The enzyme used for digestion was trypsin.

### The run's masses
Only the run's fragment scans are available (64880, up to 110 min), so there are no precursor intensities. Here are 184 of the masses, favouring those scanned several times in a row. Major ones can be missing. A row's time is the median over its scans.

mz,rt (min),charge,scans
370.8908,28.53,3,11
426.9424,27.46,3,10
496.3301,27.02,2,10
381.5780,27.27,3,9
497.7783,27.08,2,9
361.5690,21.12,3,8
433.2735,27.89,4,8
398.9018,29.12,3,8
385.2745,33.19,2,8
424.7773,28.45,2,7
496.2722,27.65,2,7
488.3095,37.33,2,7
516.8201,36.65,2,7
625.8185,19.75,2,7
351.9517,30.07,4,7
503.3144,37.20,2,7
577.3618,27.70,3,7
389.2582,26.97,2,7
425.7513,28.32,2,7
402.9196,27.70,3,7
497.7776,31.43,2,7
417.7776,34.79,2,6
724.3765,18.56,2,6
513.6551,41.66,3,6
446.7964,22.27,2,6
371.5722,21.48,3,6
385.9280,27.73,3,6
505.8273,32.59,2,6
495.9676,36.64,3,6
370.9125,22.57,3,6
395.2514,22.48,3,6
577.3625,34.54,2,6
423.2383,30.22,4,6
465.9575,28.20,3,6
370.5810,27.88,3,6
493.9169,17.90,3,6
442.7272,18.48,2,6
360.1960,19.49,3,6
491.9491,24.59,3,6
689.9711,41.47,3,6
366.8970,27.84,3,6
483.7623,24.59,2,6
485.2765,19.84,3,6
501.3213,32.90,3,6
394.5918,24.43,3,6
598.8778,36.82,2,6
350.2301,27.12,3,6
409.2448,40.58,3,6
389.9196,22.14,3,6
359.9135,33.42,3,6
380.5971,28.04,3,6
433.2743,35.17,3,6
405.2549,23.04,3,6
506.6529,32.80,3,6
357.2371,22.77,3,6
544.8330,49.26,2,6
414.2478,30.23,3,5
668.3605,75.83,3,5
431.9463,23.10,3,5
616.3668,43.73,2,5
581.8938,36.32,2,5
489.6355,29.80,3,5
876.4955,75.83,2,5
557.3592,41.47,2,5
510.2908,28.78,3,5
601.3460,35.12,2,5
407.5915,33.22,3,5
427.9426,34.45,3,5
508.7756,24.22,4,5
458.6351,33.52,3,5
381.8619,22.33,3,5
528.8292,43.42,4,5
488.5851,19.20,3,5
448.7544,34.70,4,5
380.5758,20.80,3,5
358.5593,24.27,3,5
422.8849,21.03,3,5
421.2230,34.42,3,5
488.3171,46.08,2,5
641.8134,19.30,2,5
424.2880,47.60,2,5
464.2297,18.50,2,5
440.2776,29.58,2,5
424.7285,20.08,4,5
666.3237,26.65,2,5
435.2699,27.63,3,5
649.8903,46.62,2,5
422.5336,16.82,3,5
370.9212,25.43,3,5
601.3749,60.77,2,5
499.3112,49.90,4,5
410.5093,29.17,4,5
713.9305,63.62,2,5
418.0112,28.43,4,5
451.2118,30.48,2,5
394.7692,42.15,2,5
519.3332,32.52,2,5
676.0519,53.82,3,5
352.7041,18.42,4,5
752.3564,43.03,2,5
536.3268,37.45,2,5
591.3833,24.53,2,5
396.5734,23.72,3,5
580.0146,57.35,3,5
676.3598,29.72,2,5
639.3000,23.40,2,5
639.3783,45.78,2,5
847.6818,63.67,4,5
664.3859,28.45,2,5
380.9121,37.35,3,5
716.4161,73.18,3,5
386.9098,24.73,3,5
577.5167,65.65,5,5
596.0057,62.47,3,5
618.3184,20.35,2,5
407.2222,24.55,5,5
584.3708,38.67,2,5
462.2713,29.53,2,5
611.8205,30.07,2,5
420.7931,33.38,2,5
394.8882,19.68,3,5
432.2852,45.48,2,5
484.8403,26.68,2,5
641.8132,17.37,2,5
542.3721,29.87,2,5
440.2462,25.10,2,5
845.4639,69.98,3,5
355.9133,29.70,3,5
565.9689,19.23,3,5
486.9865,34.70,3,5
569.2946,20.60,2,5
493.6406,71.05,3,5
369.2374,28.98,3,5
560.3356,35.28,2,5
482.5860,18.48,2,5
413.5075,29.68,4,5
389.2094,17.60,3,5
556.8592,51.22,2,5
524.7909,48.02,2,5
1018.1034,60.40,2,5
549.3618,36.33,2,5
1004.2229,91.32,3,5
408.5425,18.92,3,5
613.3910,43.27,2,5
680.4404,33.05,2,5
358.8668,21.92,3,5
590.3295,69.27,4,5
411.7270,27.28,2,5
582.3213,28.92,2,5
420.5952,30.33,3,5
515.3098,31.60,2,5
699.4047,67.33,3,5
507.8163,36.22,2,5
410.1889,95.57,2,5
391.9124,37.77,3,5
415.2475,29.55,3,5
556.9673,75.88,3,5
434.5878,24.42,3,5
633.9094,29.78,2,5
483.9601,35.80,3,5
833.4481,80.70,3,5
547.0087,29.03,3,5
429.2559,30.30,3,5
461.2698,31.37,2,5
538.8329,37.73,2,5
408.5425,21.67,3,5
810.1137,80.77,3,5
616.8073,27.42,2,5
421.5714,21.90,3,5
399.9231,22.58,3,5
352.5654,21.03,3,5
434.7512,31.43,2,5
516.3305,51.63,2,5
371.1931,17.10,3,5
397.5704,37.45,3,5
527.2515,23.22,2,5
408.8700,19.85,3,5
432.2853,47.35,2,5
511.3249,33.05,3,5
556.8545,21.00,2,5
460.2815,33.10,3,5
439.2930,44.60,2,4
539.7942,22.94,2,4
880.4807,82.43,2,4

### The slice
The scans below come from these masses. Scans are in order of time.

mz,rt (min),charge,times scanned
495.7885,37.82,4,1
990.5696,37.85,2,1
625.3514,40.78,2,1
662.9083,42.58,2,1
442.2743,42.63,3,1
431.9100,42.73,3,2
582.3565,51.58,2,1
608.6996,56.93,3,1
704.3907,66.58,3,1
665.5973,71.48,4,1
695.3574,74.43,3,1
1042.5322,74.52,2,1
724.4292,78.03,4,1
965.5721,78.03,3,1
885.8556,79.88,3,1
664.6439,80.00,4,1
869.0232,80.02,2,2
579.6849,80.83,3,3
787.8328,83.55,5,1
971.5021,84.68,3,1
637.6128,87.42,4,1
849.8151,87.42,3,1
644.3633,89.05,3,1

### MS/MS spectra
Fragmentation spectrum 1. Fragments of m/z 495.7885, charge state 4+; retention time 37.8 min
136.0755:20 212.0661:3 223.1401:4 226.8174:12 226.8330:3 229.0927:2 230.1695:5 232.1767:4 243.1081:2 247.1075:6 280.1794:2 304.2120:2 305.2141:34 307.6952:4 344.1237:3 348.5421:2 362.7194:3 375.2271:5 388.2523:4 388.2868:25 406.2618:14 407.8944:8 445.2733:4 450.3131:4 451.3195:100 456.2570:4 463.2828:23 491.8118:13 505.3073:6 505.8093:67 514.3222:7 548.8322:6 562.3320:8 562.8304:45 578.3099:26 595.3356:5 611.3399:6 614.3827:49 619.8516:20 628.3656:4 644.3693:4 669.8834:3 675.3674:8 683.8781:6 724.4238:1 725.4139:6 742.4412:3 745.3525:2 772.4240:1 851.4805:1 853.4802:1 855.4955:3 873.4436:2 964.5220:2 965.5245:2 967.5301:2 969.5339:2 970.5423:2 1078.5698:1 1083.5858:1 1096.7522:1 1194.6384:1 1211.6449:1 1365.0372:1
Best match: [+304.2071]-TGDK[+304.2071]NNQYK[+304.2071]
Match confidence: confident
Competing matches: n/a
Interpreted peaks:
| m/z | ion |
|---|---|
| 451.3195 | y1 |
| 614.3827 | y2 |
| 307.6952 | y2^2+ |
| 742.4412 | y3 |
| 406.2618 | b1 |
| 463.2828 | b2 |
| 578.3099 | b3 |
| 505.8093 | b4^2+ |
| 562.8304 | b5^2+ |
| 619.8516 | b6^2+ |
| 683.8781 | b7^2+ |
| 725.4139 | y3-17 |
| 445.2733 | b2-18 |
| 611.3399 | b6-17^2+ |
| 675.3674 | b7-17^2+ |
| 229.0927 | NN internal |
| 243.1081 | NQ internal |
| 136.0755 | imm Y |
| 305.2141 | cleaved tag |

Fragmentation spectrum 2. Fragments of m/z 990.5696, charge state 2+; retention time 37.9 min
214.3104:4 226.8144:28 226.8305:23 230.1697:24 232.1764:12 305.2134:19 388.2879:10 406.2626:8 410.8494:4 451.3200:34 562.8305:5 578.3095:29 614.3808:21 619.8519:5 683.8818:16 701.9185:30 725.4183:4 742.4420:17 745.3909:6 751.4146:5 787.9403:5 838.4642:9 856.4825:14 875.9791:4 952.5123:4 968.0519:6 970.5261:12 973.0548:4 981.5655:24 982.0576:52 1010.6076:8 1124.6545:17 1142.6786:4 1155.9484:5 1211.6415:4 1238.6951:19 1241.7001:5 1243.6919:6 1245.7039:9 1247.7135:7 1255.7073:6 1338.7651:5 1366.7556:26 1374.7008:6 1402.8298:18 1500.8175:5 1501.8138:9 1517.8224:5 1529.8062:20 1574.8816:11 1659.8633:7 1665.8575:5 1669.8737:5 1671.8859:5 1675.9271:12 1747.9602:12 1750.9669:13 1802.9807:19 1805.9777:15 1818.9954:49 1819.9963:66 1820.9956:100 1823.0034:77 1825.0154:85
The same neutral mass as scan 1, in a different charge state and at about the same time. Recurring here: that scan's b1, b3, b5^2+, b6^2+, b7^2+, y1, y2 and y3.
Best match: [+304.2071]-TGDK[+304.2071]NNQYK[+304.2071]
Match confidence: confident
Competing matches: n/a
Interpreted peaks:
| m/z | ion |
|---|---|
| 451.3200 | y1 |
| 614.3808 | y2 |
| 742.4420 | y3 |
| 856.4825 | y4 |
| 970.5261 | y5 |
| 1402.8298 | y6 |
| 701.9185 | y6^2+ |
| 1574.8816 | y8 |
| 787.9403 | y8^2+ |
| 406.2626 | b1 |
| 578.3095 | b3 |
| 1010.6076 | b4 |
| 1124.6545 | b5 |
| 562.8305 | b5^2+ |
| 1238.6951 | b6 |
| 619.8519 | b6^2+ |
| 1366.7556 | b7 |
| 683.8818 | b7^2+ |
| 1529.8062 | b8 |
| 725.4183 | y3-17 |
| 1500.8175 | y7-17 |
| 1338.7651 | a7 |
| 1501.8138 | a8 |
| 981.5655 | p-18^2+ |
| 982.0576 | p-17^2+ |
| 305.2134 | cleaved tag |

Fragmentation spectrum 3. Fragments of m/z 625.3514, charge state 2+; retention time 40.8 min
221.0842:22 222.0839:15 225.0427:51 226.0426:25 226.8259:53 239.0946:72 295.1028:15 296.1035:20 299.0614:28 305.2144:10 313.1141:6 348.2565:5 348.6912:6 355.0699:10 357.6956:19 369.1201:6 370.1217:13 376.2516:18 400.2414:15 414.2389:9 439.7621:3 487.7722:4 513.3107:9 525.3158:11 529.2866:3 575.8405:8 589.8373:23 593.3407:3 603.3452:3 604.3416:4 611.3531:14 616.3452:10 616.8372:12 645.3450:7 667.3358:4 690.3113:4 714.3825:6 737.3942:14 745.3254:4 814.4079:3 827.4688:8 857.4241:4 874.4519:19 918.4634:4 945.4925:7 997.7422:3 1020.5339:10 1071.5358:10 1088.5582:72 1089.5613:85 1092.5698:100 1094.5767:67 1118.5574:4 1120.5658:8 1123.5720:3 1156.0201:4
Best match: [+304.2071]-AHGSGLFTR
Match confidence: confident
Competing matches: n/a
Interpreted peaks:
| m/z | ion |
|---|---|
| 593.3407 | y5 |
| 737.3942 | y7 |
| 874.4519 | y8 |
| 376.2516 | b1 |
| 513.3107 | b2 |
| 714.3825 | b5 |
| 357.6956 | b5^2+ |
| 827.4688 | b6 |
| 414.2389 | b6^2+ |
| 487.7722 | b7^2+ |
| 857.4241 | y8-17 |
| 348.6912 | b5-18^2+ |
| 529.2866 | b8-18^2+ |
| 348.2565 | a1 |
| 616.3452 | p-18^2+ |
| 616.8372 | p-17^2+ |
| 305.2144 | cleaved tag |

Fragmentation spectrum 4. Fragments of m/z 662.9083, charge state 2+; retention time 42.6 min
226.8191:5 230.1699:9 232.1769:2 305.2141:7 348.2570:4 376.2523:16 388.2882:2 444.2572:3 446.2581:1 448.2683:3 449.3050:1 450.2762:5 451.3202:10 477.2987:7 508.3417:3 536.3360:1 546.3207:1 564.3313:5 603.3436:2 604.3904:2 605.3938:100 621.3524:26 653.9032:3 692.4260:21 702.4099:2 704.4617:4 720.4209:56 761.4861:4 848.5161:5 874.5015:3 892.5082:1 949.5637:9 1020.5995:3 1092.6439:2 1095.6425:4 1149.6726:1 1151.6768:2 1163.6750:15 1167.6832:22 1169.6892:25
Best match: [+304.2071]-ATSGVPGK[+304.2071]
Match confidence: confident
Competing matches: n/a
Interpreted peaks:
| m/z | ion |
|---|---|
| 451.3202 | y1 |
| 508.3417 | y2 |
| 605.3938 | y3 |
| 704.4617 | y4 |
| 761.4861 | y5 |
| 848.5161 | y6 |
| 949.5637 | y7 |
| 376.2523 | b1 |
| 477.2987 | b2 |
| 564.3313 | b3 |
| 621.3524 | b4 |
| 720.4209 | b5 |
| 874.5015 | b7 |
| 546.3207 | b3-18 |
| 603.3436 | b4-18 |
| 702.4099 | b5-18 |
| 348.2570 | a1 |
| 449.3050 | a2 |
| 536.3360 | a3 |
| 692.4260 | a5 |
| 653.9032 | p-18^2+ |
| 305.2141 | cleaved tag |

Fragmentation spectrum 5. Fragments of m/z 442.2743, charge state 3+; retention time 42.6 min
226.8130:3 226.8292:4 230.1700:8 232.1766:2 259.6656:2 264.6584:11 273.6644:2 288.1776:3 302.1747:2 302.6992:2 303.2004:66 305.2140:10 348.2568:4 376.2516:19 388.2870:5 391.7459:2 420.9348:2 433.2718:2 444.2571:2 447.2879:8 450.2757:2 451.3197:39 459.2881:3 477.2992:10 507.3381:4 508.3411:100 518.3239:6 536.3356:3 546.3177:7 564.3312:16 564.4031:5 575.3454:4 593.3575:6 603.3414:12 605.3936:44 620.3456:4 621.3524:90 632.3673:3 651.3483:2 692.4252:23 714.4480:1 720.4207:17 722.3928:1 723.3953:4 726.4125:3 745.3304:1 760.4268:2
Same neutral mass as scan 4, at another charge and at about the same time. Recurring here: scan 4's b1, b2, b3, b4, b5, y1, y2 and y3.
Best match: [+304.2071]-ATSGVPGK[+304.2071]
Match confidence: confident
Competing matches: n/a
Interpreted peaks:
| m/z | ion |
|---|---|
| 451.3197 | y1 |
| 508.3411 | y2 |
| 605.3936 | y3 |
| 303.2004 | y3^2+ |
| 376.2516 | b1 |
| 477.2992 | b2 |
| 564.3312 | b3 |
| 621.3524 | b4 |
| 720.4207 | b5 |
| 459.2881 | b2-18 |
| 546.3177 | b3-18 |
| 603.3414 | b4-18 |
| 348.2568 | a1 |
| 536.3356 | a3 |
| 593.3575 | a4 |
| 692.4252 | a5 |
| 305.2140 | cleaved tag |
Probably mixed in: [+304.2071]-AAAGGQLK[+304.2071], 3+, precursor 441.95. Ions: b2 447.2879, b3 518.3239, y2 564.4031, b4 575.3454, b5 632.3673, b6 760.4268

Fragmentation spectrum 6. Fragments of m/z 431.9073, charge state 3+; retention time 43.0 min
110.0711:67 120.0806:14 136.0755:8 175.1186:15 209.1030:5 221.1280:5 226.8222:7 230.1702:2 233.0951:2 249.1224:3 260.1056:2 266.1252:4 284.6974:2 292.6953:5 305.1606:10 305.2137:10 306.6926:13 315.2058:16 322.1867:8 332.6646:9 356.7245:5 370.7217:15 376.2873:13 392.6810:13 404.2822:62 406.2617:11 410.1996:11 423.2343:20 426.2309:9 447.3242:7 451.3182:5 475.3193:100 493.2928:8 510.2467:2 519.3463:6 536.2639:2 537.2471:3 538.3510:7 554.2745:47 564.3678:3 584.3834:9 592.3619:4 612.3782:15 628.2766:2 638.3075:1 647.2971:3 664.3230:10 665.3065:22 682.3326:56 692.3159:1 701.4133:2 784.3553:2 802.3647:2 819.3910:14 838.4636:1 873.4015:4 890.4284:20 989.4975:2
Best match: [+304.2071]-VAHQMTFR
Match confidence: confident
Competing matches: n/a
Interpreted peaks:
| m/z | ion |
|---|---|
| 175.1186 | y1 |
| 322.1867 | y2 |
| 423.2343 | y3 |
| 554.2745 | y4 |
| 682.3326 | y5 |
| 819.3910 | y6 |
| 410.1996 | y6^2+ |
| 890.4284 | y7 |
| 404.2822 | b1 |
| 475.3193 | b2 |
| 612.3782 | b3 |
| 306.6926 | b3^2+ |
| 370.7217 | b4^2+ |
| 305.1606 | y2-17 |
| 536.2639 | y4-18 |
| 537.2471 | y4-17 |
| 664.3230 | y5-18 |
| 665.3065 | y5-17 |
| 332.6646 | y5-18^2+ |
| 802.3647 | y6-17 |
| 873.4015 | y7-17 |
| 376.2873 | a1 |
| 447.3242 | a2 |
| 584.3834 | a3 |
| 426.2309 | p-17^3+ |
| 209.1030 | AH internal |
| 221.1280 | TF-28 internal |
| 233.0951 | MT internal |
| 249.1224 | TF internal |
| 260.1056 | QM internal |
| 266.1252 | HQ internal |
| 110.0711 | imm H |
| 120.0806 | imm F |
| 305.2137 | cleaved tag |

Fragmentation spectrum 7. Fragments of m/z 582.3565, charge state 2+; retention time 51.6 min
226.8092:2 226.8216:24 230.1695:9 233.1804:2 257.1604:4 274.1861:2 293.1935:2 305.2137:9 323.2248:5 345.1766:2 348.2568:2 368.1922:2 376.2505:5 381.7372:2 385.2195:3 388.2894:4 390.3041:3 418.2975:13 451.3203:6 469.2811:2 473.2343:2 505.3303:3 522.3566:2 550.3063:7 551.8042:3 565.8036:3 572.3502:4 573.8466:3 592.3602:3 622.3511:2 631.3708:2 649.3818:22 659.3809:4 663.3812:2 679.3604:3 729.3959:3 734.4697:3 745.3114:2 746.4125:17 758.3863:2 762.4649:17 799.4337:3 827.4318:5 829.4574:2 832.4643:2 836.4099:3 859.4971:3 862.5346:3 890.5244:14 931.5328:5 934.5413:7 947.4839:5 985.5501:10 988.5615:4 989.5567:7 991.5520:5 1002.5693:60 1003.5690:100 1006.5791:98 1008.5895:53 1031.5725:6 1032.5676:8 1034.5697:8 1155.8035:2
Best match: [+304.2071]-ISSGLQVR
Match confidence: confident
Competing matches: n/a
Interpreted peaks:
| m/z | ion |
|---|---|
| 274.1861 | y2 |
| 572.3502 | y5 |
| 659.3809 | y6 |
| 746.4125 | y7 |
| 418.2975 | b1 |
| 505.3303 | b2 |
| 592.3602 | b3 |
| 649.3818 | b4 |
| 762.4649 | b5 |
| 890.5244 | b6 |
| 257.1604 | y2-17 |
| 385.2195 | y3-17 |
| 631.3708 | b4-18 |
| 390.3041 | a1 |
| 734.4697 | a5 |
| 862.5346 | a6 |
| 573.8466 | p-17^2+ |
| 305.2137 | cleaved tag |

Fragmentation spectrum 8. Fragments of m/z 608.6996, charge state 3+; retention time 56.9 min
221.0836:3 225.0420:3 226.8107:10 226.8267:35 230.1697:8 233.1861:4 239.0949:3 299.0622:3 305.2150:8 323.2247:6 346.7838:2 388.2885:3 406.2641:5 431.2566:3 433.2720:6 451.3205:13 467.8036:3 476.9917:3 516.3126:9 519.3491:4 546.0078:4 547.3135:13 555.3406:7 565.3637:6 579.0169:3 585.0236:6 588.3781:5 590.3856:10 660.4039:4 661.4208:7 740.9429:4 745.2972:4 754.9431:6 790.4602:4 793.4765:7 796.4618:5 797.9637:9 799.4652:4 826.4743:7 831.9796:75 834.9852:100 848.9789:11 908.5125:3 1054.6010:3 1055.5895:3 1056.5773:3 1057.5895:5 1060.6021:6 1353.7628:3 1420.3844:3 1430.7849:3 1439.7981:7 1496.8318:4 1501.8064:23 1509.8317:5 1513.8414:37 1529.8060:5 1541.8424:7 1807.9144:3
Best match: [+304.2071]-TLAAVRDAK[+304.2071]EAA
Match confidence: fairly confident
Competing matches: n/a
Interpreted peaks:
| m/z | ion |
|---|---|
| 793.4765 | y5 |
| 908.5125 | y6 |
| 406.2641 | b1 |
| 519.3491 | b2 |
| 590.3856 | b3 |
| 661.4208 | b4 |
| 516.3126 | b7^2+ |
| 305.2150 | cleaved tag |

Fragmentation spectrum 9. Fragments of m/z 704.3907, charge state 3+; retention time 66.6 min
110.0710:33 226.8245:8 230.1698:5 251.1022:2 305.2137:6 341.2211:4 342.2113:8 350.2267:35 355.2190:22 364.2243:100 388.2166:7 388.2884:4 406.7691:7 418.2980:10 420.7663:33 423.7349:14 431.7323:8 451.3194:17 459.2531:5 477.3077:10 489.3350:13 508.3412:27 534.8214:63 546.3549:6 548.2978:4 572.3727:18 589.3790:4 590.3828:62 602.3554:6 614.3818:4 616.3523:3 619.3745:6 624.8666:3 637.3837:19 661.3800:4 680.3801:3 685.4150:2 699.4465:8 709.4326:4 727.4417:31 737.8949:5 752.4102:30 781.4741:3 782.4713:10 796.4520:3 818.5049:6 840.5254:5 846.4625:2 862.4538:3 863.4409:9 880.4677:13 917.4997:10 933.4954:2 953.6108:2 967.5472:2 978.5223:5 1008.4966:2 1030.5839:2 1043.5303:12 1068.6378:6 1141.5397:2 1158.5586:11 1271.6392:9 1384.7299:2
Best match: [+304.2071]-IATHILDYQDEGK[+304.2071]
Match confidence: confident
Competing matches: n/a
Interpreted peaks:
| m/z | ion |
|---|---|
| 451.3194 | y1 |
| 508.3412 | y2 |
| 637.3837 | y3 |
| 752.4102 | y4 |
| 880.4677 | y5 |
| 1043.5303 | y6 |
| 1158.5586 | y7 |
| 1271.6392 | y8 |
| 1384.7299 | y9 |
| 418.2980 | b1 |
| 489.3350 | b2 |
| 590.3828 | b3 |
| 727.4417 | b4 |
| 364.2243 | b4^2+ |
| 840.5254 | b5 |
| 420.7663 | b5^2+ |
| 953.6108 | b6 |
| 477.3077 | b6^2+ |
| 1068.6378 | b7 |
| 534.8214 | b7^2+ |
| 616.3523 | b8^2+ |
| 680.3801 | b9^2+ |
| 737.8949 | b10^2+ |
| 619.3745 | y3-18 |
| 862.4538 | y5-18 |
| 863.4409 | y5-17 |
| 431.7323 | y5-18^2+ |
| 1141.5397 | y7-17 |
| 572.3727 | b3-18 |
| 709.4326 | b4-18 |
| 355.2190 | b4-18^2+ |
| 699.4465 | a4 |
| 110.0710 | imm H |
| 305.2137 | cleaved tag |

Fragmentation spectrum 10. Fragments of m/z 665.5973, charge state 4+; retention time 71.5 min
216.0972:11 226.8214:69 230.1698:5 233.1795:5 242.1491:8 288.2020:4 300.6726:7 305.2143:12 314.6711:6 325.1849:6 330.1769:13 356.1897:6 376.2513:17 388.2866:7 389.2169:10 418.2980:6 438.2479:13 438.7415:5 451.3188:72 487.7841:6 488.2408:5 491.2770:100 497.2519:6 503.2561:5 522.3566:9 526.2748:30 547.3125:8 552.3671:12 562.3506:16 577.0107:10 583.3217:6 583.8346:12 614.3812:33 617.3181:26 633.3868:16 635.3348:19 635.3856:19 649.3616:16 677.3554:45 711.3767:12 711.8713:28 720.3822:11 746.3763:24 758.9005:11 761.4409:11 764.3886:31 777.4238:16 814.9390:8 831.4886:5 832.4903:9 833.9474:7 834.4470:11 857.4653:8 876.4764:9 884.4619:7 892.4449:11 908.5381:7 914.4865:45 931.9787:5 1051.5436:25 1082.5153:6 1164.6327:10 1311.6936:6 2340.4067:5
Best match: [+304.2071]-ADWSQTNIQFLHGNEYK[+304.2071]
Match confidence: confident
Competing matches: n/a
Interpreted peaks:
| m/z | ion |
|---|---|
| 451.3188 | y1 |
| 614.3812 | y2 |
| 857.4653 | y4 |
| 914.4865 | y5 |
| 1051.5436 | y6 |
| 526.2748 | y6^2+ |
| 1164.6327 | y7 |
| 1311.6936 | y8 |
| 720.3822 | y9^2+ |
| 833.9474 | y11^2+ |
| 884.4619 | y12^2+ |
| 376.2513 | b1 |
| 491.2770 | b2 |
| 677.3554 | b3 |
| 764.3886 | b4 |
| 892.4449 | b5 |
| 711.3767 | y9-18^2+ |
| 711.8713 | y9-17^2+ |
| 746.3763 | b4-18 |
| 649.3616 | a3 |
| 216.0972 | SQ internal |
| 242.1491 | IQ internal |
| 356.1897 | NIQ internal |
| 389.2169 | IQF internal |
| 503.2561 | NIQF internal |
| 305.2143 | cleaved tag |
| 834.4470 | y11^2+ isotope |

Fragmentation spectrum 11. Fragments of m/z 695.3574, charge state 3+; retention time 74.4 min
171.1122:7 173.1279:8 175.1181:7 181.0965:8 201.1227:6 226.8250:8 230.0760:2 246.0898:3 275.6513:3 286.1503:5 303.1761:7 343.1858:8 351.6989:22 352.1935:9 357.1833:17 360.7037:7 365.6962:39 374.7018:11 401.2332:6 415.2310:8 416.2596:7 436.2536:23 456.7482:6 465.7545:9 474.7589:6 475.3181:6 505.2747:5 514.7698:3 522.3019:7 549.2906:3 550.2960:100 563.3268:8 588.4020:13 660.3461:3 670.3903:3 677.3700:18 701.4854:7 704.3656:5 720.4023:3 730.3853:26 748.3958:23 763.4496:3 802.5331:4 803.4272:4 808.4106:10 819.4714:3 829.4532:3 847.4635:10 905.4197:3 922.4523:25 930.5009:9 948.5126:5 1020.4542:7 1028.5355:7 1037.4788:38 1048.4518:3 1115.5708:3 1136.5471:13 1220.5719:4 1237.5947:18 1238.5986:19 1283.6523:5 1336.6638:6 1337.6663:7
Best match: [+304.2071]-MNPTVTVDNMNFIQR
Match confidence: confident
Competing matches: n/a
Interpreted peaks:
| m/z | ion |
|---|---|
| 175.1181 | y1 |
| 303.1761 | y2 |
| 416.2596 | y3 |
| 563.3268 | y4 |
| 677.3700 | y5 |
| 808.4106 | y6 |
| 922.4523 | y7 |
| 1037.4788 | y8 |
| 1136.5471 | y9 |
| 1237.5947 | y10 |
| 1336.6638 | y11 |
| 436.2536 | b1 |
| 550.2960 | b2 |
| 748.3958 | b4 |
| 847.4635 | b5 |
| 948.5126 | b6 |
| 286.1503 | y2-17 |
| 660.3461 | y5-17 |
| 905.4197 | y7-17 |
| 1020.4542 | y8-17 |
| 1220.5719 | y10-17 |
| 730.3853 | b4-18 |
| 829.4532 | b5-18 |
| 930.5009 | b6-18 |
| 522.3019 | a2 |
| 720.4023 | a4 |
| 819.4714 | a5 |
| 173.1279 | TV-28 internal |
| 201.1227 | TV internal |
| 230.0760 | DN internal |
| 246.0898 | NM internal |
| 1238.5986 | y10 isotope |
| 1337.6663 | y11 isotope |
Probably mixed in: [+304.2071]-AVLITPASPQELETGVR, 3+, precursor 695.73. Ions: b2 475.3181, b3 588.4020, b4 701.4854, b5 802.5331, y7 803.4272, y9 1028.5355, y10 1115.5708, y12 1283.6523

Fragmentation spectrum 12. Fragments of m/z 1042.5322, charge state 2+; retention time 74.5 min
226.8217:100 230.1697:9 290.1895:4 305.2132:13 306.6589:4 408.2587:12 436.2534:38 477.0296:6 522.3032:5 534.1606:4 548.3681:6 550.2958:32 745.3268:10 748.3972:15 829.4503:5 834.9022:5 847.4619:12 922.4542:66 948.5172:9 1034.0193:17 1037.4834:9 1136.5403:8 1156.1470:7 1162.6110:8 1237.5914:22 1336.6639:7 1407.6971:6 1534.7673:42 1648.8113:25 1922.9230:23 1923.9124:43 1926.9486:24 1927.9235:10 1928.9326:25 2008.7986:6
The same neutral mass as scan 11, in a different charge state and at about the same time. The peaks in common include that scan's b4, b5, b6, y7, y8, y9, y10 and y11.
Best match: [+304.2071]-MNPTVTVDNMNFIQR
Match confidence: confident
Competing matches: n/a
Interpreted peaks:
| m/z | ion |
|---|---|
| 922.4542 | y7 |
| 1037.4834 | y8 |
| 1136.5403 | y9 |
| 1237.5914 | y10 |
| 1336.6639 | y11 |
| 1534.7673 | y13 |
| 1648.8113 | y14 |
| 436.2534 | b1 |
| 550.2958 | b2 |
| 748.3972 | b4 |
| 847.4619 | b5 |
| 948.5172 | b6 |
| 1162.6110 | b8 |
| 1407.6971 | b10 |
| 829.4503 | b5-18 |
| 408.2587 | a1 |
| 522.3032 | a2 |
| 1034.0193 | p-17^2+ |
| 305.2132 | cleaved tag |

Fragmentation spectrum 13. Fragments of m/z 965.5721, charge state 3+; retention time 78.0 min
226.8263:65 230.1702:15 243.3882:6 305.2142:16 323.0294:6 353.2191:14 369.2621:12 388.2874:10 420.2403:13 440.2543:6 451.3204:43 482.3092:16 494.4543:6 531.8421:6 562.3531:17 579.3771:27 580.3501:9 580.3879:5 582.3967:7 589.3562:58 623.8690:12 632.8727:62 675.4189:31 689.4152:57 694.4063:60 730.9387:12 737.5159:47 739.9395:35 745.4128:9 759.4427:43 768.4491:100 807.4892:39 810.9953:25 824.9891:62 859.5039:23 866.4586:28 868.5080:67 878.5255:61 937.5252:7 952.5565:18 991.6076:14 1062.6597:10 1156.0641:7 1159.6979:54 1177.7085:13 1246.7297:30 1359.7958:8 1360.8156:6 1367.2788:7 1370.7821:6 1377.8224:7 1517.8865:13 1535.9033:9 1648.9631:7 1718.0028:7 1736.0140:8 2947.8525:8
Best match: [+304.2071]-K[+304.2071]PEVDSITGLSPAIAIDQK[+304.2071]
Match confidence: confident
Competing matches: n/a
Interpreted peaks:
| m/z | ion |
|---|---|
| 451.3204 | y1 |
| 579.3771 | y2 |
| 694.4063 | y3 |
| 807.4892 | y4 |
| 878.5255 | y5 |
| 991.6076 | y6 |
| 1159.6979 | y8 |
| 580.3501 | y8^2+ |
| 1246.7297 | y9 |
| 623.8690 | y9^2+ |
| 1517.8865 | y12 |
| 759.4427 | y12^2+ |
| 1718.0028 | y14 |
| 859.5039 | y14^2+ |
| 737.5159 | b1 |
| 369.2621 | b1^2+ |
| 482.3092 | b3^2+ |
| 531.8421 | b4^2+ |
| 1177.7085 | b5 |
| 589.3562 | b5^2+ |
| 632.8727 | b6^2+ |
| 1377.8224 | b7 |
| 689.4152 | b7^2+ |
| 739.9395 | b8^2+ |
| 1535.9033 | b9 |
| 768.4491 | b9^2+ |
| 1648.9631 | b10 |
| 824.9891 | b10^2+ |
| 1736.0140 | b11 |
| 868.5080 | b11^2+ |
| 952.5565 | b13^2+ |
| 562.3531 | y2-17 |
| 730.9387 | b8-18^2+ |
| 353.2191 | PAIA internal |
| 305.2142 | cleaved tag |

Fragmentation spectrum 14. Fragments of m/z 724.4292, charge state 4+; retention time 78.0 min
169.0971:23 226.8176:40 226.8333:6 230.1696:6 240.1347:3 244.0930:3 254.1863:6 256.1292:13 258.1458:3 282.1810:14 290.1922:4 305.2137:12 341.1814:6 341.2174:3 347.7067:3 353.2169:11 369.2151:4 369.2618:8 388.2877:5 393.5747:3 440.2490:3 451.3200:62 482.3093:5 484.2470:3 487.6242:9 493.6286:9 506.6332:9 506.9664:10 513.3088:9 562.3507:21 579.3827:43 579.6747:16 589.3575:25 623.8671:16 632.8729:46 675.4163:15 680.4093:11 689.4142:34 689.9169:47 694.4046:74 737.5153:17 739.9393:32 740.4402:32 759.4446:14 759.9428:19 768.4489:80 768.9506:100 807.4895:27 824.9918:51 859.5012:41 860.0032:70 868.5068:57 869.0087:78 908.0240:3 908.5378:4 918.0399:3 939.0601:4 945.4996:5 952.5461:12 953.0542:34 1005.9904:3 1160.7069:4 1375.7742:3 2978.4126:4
Same neutral mass as scan 13, in a different charge state and at about the same time. Shared peaks include scan 13's b13^2+, y1, y2, y3, y4, y9^2+, y12^2+ and y14^2+.
Best match: [+304.2071]-K[+304.2071]PEVDSITGLSPAIAIDQK[+304.2071]
Match confidence: confident
Competing matches: n/a
Interpreted peaks:
| m/z | ion |
|---|---|
| 451.3200 | y1 |
| 579.3827 | y2 |
| 290.1922 | y2^2+ |
| 694.4046 | y3 |
| 347.7067 | y3^2+ |
| 807.4895 | y4 |
| 623.8671 | y9^2+ |
| 680.4093 | y10^2+ |
| 759.4446 | y12^2+ |
| 859.5012 | y14^2+ |
| 737.5153 | b1 |
| 369.2618 | b1^2+ |
| 482.3093 | b3^2+ |
| 589.3575 | b5^2+ |
| 632.8729 | b6^2+ |
| 689.4142 | b7^2+ |
| 739.9393 | b8^2+ |
| 768.4489 | b9^2+ |
| 824.9918 | b10^2+ |
| 868.5068 | b11^2+ |
| 952.5461 | b13^2+ |
| 562.3507 | y2-17 |
| 759.9428 | b9-17^2+ |
| 908.0240 | b12-18^2+ |
| 169.0971 | PA internal |
| 240.1347 | GLS-18 internal |
| 244.0930 | DQ internal |
| 256.1292 | SPA internal |
| 258.1458 | GLS internal |
| 282.1810 | PAI internal |
| 353.2169 | PAIA internal |
| 369.2151 | LSPA internal |
| 305.2137 | cleaved tag |
| 689.9169 | b7^2+ isotope |
| 740.4402 | b8^2+ isotope |
| 768.9506 | b9^2+ isotope |
| 860.0032 | y14^2+ isotope |
| 869.0087 | b11^2+ isotope |

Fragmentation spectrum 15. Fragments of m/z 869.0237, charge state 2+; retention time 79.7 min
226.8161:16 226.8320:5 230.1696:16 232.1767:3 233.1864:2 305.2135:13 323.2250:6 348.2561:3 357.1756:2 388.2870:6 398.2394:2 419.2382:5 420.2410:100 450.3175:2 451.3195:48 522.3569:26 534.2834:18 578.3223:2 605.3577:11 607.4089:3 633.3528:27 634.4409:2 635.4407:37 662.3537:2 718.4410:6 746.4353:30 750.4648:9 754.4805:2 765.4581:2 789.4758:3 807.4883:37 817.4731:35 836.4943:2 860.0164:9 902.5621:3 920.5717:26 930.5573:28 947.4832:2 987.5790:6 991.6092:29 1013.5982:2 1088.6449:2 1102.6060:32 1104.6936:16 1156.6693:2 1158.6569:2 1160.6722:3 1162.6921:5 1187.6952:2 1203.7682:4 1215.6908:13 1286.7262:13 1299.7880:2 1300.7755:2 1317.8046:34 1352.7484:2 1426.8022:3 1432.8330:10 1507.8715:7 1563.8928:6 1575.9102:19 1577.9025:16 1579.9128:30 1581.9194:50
Best match: [+304.2071]-N[+0.9840]NVLALGDLAK[+304.2071]
Match confidence: confident
Competing matches: n/a
Interpreted peaks:
| m/z | ion |
|---|---|
| 451.3195 | y1 |
| 522.3569 | y2 |
| 635.4407 | y3 |
| 750.4648 | y4 |
| 807.4883 | y5 |
| 920.5717 | y6 |
| 991.6092 | y7 |
| 1104.6936 | y8 |
| 1203.7682 | y9 |
| 1317.8046 | y10 |
| 420.2410 | b1 |
| 534.2834 | b2 |
| 633.3528 | b3 |
| 746.4353 | b4 |
| 817.4731 | b5 |
| 930.5573 | b6 |
| 987.5790 | b7 |
| 1102.6060 | b8 |
| 1215.6908 | b9 |
| 1286.7262 | b10 |
| 789.4758 | y5-18 |
| 902.5621 | y6-18 |
| 1299.7880 | y10-18 |
| 1300.7755 | y10-17 |
| 605.3577 | a3 |
| 718.4410 | a4 |
| 1187.6952 | a9 |
| 860.0164 | p-18^2+ |
| 357.1756 | ALGD internal |
| 398.2394 | NVLA internal |
| 305.2135 | cleaved tag |

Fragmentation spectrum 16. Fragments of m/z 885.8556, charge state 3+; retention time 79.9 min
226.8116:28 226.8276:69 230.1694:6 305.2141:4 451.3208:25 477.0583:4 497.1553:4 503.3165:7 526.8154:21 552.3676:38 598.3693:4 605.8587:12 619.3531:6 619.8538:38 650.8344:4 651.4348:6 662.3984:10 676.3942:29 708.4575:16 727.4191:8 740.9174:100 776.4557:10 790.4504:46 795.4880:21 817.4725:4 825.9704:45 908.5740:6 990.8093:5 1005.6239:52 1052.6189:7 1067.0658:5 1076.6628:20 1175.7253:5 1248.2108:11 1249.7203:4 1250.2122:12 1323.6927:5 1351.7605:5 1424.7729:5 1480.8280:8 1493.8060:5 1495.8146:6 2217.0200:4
Best match: [+304.2071]-GK[+304.2071]EEWIEVAPLSGVTK[+304.2071]
Match confidence: confident
Competing matches: n/a
Interpreted peaks:
| m/z | ion |
|---|---|
| 451.3208 | y1 |
| 552.3676 | y2 |
| 651.4348 | y3 |
| 708.4575 | y4 |
| 795.4880 | y5 |
| 908.5740 | y6 |
| 1005.6239 | y7 |
| 503.3165 | y7^2+ |
| 1076.6628 | y8 |
| 1175.7253 | y9 |
| 1052.6189 | b4 |
| 526.8154 | b4^2+ |
| 619.8538 | b5^2+ |
| 676.3942 | b6^2+ |
| 1480.8280 | b7 |
| 740.9174 | b7^2+ |
| 790.4504 | b8^2+ |
| 825.9704 | b9^2+ |
| 305.2141 | cleaved tag |

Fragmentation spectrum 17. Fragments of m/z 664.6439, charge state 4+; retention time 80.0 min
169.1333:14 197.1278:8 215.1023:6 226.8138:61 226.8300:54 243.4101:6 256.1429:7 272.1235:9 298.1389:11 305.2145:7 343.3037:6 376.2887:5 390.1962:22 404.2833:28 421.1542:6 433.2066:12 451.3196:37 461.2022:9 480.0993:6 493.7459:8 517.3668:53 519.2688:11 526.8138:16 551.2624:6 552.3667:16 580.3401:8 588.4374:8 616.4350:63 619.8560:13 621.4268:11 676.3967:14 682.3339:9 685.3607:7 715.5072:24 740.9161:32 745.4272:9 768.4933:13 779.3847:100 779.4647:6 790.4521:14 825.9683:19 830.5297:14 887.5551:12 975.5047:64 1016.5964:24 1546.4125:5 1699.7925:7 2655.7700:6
Same neutral mass as scan 16, in a different charge state and at about the same time. Recurring here: that scan's b4^2+, b5^2+, b6^2+, b7^2+, b8^2+, b9^2+, y1 and y2.
Best match: [+304.2071]-GK[+304.2071]EEWIEVAPLSGVTK[+304.2071]
Match confidence: confident
Competing matches: n/a
Interpreted peaks:
| m/z | ion |
|---|---|
| 451.3196 | y1 |
| 552.3667 | y2 |
| 526.8138 | b4^2+ |
| 619.8560 | b5^2+ |
| 676.3967 | b6^2+ |
| 740.9161 | b7^2+ |
| 790.4521 | b8^2+ |
| 825.9683 | b9^2+ |
| 305.2145 | cleaved tag |

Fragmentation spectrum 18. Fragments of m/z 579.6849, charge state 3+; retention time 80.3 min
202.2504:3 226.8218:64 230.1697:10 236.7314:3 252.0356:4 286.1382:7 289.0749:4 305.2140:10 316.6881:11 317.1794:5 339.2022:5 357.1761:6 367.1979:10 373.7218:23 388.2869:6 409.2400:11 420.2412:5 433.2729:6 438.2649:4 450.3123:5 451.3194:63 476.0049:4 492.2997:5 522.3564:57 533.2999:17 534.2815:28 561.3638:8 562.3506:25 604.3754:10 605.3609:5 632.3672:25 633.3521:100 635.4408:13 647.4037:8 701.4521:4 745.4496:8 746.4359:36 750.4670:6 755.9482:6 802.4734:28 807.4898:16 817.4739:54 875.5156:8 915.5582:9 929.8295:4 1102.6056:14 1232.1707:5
The same neutral mass as scan 15, at another charge. The peaks in common include scan 15's b4, b5, b8, y1, y2, y3, y4 and y5.
Best match: [+304.2071]-N[+0.9840]NVLALGDLAK[+304.2071]
Match confidence: fairly confident
Competing matches: [+304.2071]-NN[+0.9840]VLALGDLAK[+304.2071], doubtful
The doubt is over which residue is modified.
Interpreted peaks (first sequence):
| m/z | ion |
|---|---|
| 451.3194 | y1 |
| 522.3564 | y2 |
| 635.4408 | y3 |
| 750.4670 | y4 |
| 807.4898 | y5 |
| 420.2412 | b1 |
| 534.2815 | b2 |
| 633.3521 | b3 |
| 746.4359 | b4 |
| 817.4739 | b5 |
| 1102.6056 | b8 |
| 605.3609 | a3 |
| 286.1382 | LGD internal |
| 357.1761 | ALGD internal |
| 305.2140 | cleaved tag |

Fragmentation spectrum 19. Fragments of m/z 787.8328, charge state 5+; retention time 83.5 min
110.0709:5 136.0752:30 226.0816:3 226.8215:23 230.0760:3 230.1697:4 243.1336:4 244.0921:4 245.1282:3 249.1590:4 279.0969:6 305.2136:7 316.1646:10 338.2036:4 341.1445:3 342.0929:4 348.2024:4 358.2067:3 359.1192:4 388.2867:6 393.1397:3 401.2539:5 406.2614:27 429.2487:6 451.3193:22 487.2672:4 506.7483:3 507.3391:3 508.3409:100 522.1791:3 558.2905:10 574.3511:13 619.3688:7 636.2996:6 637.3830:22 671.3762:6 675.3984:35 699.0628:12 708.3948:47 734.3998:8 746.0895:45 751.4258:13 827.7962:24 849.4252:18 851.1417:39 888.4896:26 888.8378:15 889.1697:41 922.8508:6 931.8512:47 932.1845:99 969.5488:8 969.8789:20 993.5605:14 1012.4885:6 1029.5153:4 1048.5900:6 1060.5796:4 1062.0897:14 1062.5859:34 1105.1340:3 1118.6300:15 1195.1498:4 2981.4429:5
Best match: [+304.2071]-TPATPDQAEK[+304.2071]QPLHIPFAIELYDNEGK[+304.2071]
Match confidence: confident
Competing matches: n/a
Interpreted peaks:
| m/z | ion |
|---|---|
| 451.3193 | y1 |
| 508.3409 | y2 |
| 637.3830 | y3 |
| 751.4258 | y4 |
| 1029.5153 | y6 |
| 406.2614 | b1 |
| 574.3511 | b3 |
| 675.3984 | b4 |
| 888.4896 | b11^2+ |
| 993.5605 | b13^2+ |
| 1062.0897 | b14^2+ |
| 708.3948 | b14^3+ |
| 1118.6300 | b15^2+ |
| 746.0895 | b15^3+ |
| 851.1417 | b18^3+ |
| 888.8378 | b19^3+ |
| 931.8512 | b20^3+ |
| 969.5488 | b21^3+ |
| 619.3688 | y3-18 |
| 734.3998 | y4-17 |
| 849.4252 | y5-17 |
| 1012.4885 | y6-17 |
| 506.7483 | y6-17^2+ |
| 230.0760 | DN internal |
| 243.1336 | IE internal |
| 244.0921 | DQ internal |
| 245.1282 | PF internal |
| 279.0969 | YD internal |
| 316.1646 | PFA internal |
| 341.1445 | PDQ internal |
| 348.2024 | PLH internal |
| 359.1192 | DNE internal |
| 393.1397 | YDN internal |
| 429.2487 | IPFA internal |
| 522.1791 | YDNE internal |
| 558.2905 | PFAIE internal |
| 671.3762 | PFAIEL internal |
| 110.0709 | imm H |
| 136.0752 | imm Y |
| 305.2136 | cleaved tag |
| 889.1697 | b19^3+ isotope |
| 932.1845 | b20^3+ isotope |
| 969.8789 | b21^3+ isotope |
| 1062.5859 | b14^2+ isotope |

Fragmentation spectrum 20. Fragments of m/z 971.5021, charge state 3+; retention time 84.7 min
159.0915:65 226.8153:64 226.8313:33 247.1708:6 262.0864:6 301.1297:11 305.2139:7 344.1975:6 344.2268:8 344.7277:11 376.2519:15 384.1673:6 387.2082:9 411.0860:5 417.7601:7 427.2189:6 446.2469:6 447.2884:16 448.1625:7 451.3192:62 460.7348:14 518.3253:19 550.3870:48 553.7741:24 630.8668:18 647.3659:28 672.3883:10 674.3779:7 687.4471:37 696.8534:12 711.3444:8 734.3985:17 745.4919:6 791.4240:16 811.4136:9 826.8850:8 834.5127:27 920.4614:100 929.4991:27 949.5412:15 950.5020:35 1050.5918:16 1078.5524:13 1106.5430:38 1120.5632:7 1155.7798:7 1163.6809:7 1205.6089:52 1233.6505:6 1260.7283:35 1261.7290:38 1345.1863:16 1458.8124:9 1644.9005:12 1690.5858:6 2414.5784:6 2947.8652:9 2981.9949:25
Best match: [+304.2071]-AAAESGEWVWNM[+15.9949]PLTDFHVK[+304.2071]
Match confidence: confident
Competing matches: n/a
Interpreted peaks:
| m/z | ion |
|---|---|
| 451.3192 | y1 |
| 550.3870 | y2 |
| 687.4471 | y3 |
| 344.2268 | y3^2+ |
| 834.5127 | y4 |
| 417.7601 | y4^2+ |
| 949.5412 | y5 |
| 1050.5918 | y6 |
| 1163.6809 | y7 |
| 1260.7283 | y8 |
| 630.8668 | y8^2+ |
| 376.2519 | b1 |
| 447.2884 | b2 |
| 518.3253 | b3 |
| 647.3659 | b4 |
| 734.3985 | b5 |
| 791.4240 | b6 |
| 920.4614 | b7 |
| 1106.5430 | b8 |
| 1205.6089 | b9 |
| 1078.5524 | a8 |
| 262.0864 | NM[+15.9949] internal |
| 301.1297 | WN internal |
| 427.2189 | PLTD internal |
| 448.1625 | WNM[+15.9949] internal |
| 711.3444 | PLTDFH internal |
| 159.0915 | imm W |
| 305.2139 | cleaved tag |
| 1261.7290 | y8 isotope |

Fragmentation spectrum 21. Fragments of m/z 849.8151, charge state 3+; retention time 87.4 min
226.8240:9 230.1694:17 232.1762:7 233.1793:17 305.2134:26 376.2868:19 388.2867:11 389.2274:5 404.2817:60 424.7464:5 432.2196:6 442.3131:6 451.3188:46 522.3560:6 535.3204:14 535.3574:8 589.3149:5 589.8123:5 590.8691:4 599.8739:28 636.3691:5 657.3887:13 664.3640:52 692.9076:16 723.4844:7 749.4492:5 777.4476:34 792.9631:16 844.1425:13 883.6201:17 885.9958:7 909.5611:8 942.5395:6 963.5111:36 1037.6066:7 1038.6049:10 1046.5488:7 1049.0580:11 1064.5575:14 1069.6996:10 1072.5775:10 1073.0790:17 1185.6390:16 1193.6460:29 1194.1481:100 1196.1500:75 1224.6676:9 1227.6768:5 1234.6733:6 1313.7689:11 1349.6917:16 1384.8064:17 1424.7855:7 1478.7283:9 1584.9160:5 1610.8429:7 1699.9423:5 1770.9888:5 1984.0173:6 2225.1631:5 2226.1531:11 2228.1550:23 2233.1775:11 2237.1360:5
Best match: [+304.2071]-VMEIADTVADEWK[+304.2071]K[+304.2071]
Match confidence: confident
Competing matches: n/a
Interpreted peaks:
| m/z | ion |
|---|---|
| 451.3188 | y1 |
| 883.6201 | y2 |
| 442.3131 | y2^2+ |
| 1069.6996 | y3 |
| 535.3574 | y3^2+ |
| 599.8739 | y4^2+ |
| 1313.7689 | y5 |
| 657.3887 | y5^2+ |
| 1384.8064 | y6 |
| 692.9076 | y6^2+ |
| 1584.9160 | y8 |
| 792.9631 | y8^2+ |
| 1699.9423 | y9 |
| 1770.9888 | y10 |
| 885.9958 | y10^2+ |
| 942.5395 | y11^2+ |
| 1072.5775 | y13^2+ |
| 404.2817 | b1 |
| 535.3204 | b2 |
| 664.3640 | b3 |
| 777.4476 | b4 |
| 963.5111 | b6 |
| 1064.5575 | b7 |
| 1234.6733 | b9 |
| 1349.6917 | b10 |
| 1478.7283 | b11 |
| 1049.0580 | b13^2+ |
| 590.8691 | y4-18^2+ |
| 1046.5488 | b7-18 |
| 376.2868 | a1 |
| 636.3691 | a3 |
| 749.4492 | a4 |
| 844.1425 | p-17^3+ |
| 305.2134 | cleaved tag |
| 1073.0790 | y13^2+ isotope |

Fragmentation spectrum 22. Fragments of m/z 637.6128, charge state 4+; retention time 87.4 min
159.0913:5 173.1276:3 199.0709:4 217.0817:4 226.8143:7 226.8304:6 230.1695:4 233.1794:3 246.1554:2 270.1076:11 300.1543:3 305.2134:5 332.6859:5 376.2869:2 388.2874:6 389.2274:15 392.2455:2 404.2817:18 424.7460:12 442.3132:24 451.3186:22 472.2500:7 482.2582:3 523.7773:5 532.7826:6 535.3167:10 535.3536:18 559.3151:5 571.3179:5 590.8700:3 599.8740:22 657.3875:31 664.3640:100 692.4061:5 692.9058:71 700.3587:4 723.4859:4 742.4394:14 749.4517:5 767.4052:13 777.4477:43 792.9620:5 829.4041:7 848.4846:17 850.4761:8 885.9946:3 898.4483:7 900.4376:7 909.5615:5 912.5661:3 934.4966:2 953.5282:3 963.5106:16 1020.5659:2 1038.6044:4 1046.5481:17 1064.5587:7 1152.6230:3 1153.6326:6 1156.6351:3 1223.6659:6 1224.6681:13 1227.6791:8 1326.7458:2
The same neutral mass as scan 21, in a different charge state and at about the same time. The peaks in common include that scan's y1, y2^2+, y3^2+, y4^2+, y5^2+, y6^2+, y8^2+ and y10^2+.
Best match: [+304.2071]-VMEIADTVADEWK[+304.2071]K[+304.2071]
Match confidence: confident
Competing matches: n/a
Interpreted peaks:
| m/z | ion |
|---|---|
| 451.3186 | y1 |
| 442.3132 | y2^2+ |
| 535.3536 | y3^2+ |
| 599.8740 | y4^2+ |
| 657.3875 | y5^2+ |
| 692.9058 | y6^2+ |
| 742.4394 | y7^2+ |
| 792.9620 | y8^2+ |
| 850.4761 | y9^2+ |
| 885.9946 | y10^2+ |
| 404.2817 | b1 |
| 535.3167 | b2 |
| 664.3640 | b3 |
| 777.4477 | b4 |
| 848.4846 | b5 |
| 963.5106 | b6 |
| 1064.5587 | b7 |
| 590.8700 | y4-18^2+ |
| 1046.5481 | b7-18 |
| 376.2869 | a1 |
| 749.4517 | a4 |
| 199.0709 | DT-18 internal |
| 217.0817 | DT internal |
| 300.1543 | IAD internal |
| 159.0913 | imm W |
| 305.2134 | cleaved tag |
Probably mixed in: [+304.2071]-SPFMMLAEEVPEAR, 3+, precursor 637.66. Ions: y2 246.1554, y4 472.2500, y5 571.3179, y6 700.3587, b4 767.4052, y7 829.4041, b5 898.4483, y8 900.4376

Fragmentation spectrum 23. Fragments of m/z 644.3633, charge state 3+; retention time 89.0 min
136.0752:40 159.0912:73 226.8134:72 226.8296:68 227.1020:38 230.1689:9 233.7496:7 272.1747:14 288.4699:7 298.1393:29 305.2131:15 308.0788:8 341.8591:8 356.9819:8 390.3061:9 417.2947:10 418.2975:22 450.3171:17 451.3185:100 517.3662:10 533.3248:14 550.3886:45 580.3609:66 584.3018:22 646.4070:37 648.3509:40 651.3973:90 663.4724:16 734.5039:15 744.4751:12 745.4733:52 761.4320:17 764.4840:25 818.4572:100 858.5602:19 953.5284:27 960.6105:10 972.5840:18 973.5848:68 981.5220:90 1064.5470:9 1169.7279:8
Best match: [+304.2071]-IDDLGYWLAEK[+304.2071]
Match confidence: confident
Competing matches: n/a
Interpreted peaks:
| m/z | ion |
|---|---|
| 451.3185 | y1 |
| 580.3609 | y2 |
| 651.3973 | y3 |
| 764.4840 | y4 |
| 418.2975 | b1 |
| 533.3248 | b2 |
| 648.3509 | b3 |
| 761.4320 | b4 |
| 818.4572 | b5 |
| 981.5220 | b6 |
| 390.3061 | a1 |
| 953.5284 | a6 |
| 136.0752 | imm Y |
| 159.0912 | imm W |
| 305.2131 | cleaved tag |
Probably mixed in: [+304.2071]-IVEVLDPEALVK[+304.2071], 3+, precursor 645.07. Ions: b2 517.3662, y2 550.3886, b3 646.4070, y3 663.4724, y4 734.5039, b4 745.4733, b5 858.5602, b6 973.5848

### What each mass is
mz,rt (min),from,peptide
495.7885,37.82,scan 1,[+304.2071]-TGDK[+304.2071]NNQYK[+304.2071]
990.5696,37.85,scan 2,[+304.2071]-TGDK[+304.2071]NNQYK[+304.2071]
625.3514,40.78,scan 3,[+304.2071]-AHGSGLFTR
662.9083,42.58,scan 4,[+304.2071]-ATSGVPGK[+304.2071]
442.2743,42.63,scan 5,[+304.2071]-ATSGVPGK[+304.2071]
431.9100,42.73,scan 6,[+304.2071]-VAHQMTFR
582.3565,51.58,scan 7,[+304.2071]-ISSGLQVR
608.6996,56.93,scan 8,[+304.2071]-TLAAVRDAK[+304.2071]EAA
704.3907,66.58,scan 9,[+304.2071]-IATHILDYQDEGK[+304.2071]
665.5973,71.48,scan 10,[+304.2071]-ADWSQTNIQFLHGNEYK[+304.2071]
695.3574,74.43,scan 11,[+304.2071]-MNPTVTVDNMNFIQR
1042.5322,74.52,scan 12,[+304.2071]-MNPTVTVDNMNFIQR
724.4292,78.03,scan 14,[+304.2071]-K[+304.2071]PEVDSITGLSPAIAIDQK[+304.2071]
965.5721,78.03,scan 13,[+304.2071]-K[+304.2071]PEVDSITGLSPAIAIDQK[+304.2071]
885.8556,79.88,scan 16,[+304.2071]-GK[+304.2071]EEWIEVAPLSGVTK[+304.2071]
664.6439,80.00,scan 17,[+304.2071]-GK[+304.2071]EEWIEVAPLSGVTK[+304.2071]
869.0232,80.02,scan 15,[+304.2071]-N[+0.9840]NVLALGDLAK[+304.2071]
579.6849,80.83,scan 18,[+304.2071]-N[+0.9840]NVLALGDLAK[+304.2071] (site uncertain)
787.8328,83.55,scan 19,[+304.2071]-TPATPDQAEK[+304.2071]QPLHIPFAIELYDNEGK[+304.2071]
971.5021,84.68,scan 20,[+304.2071]-AAAESGEWVWNM[+15.9949]PLTDFHVK[+304.2071]
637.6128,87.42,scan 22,[+304.2071]-VMEIADTVADEWK[+304.2071]K[+304.2071]
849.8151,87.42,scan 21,[+304.2071]-VMEIADTVADEWK[+304.2071]K[+304.2071]
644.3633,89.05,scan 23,[+304.2071]-IDDLGYWLAEK[+304.2071]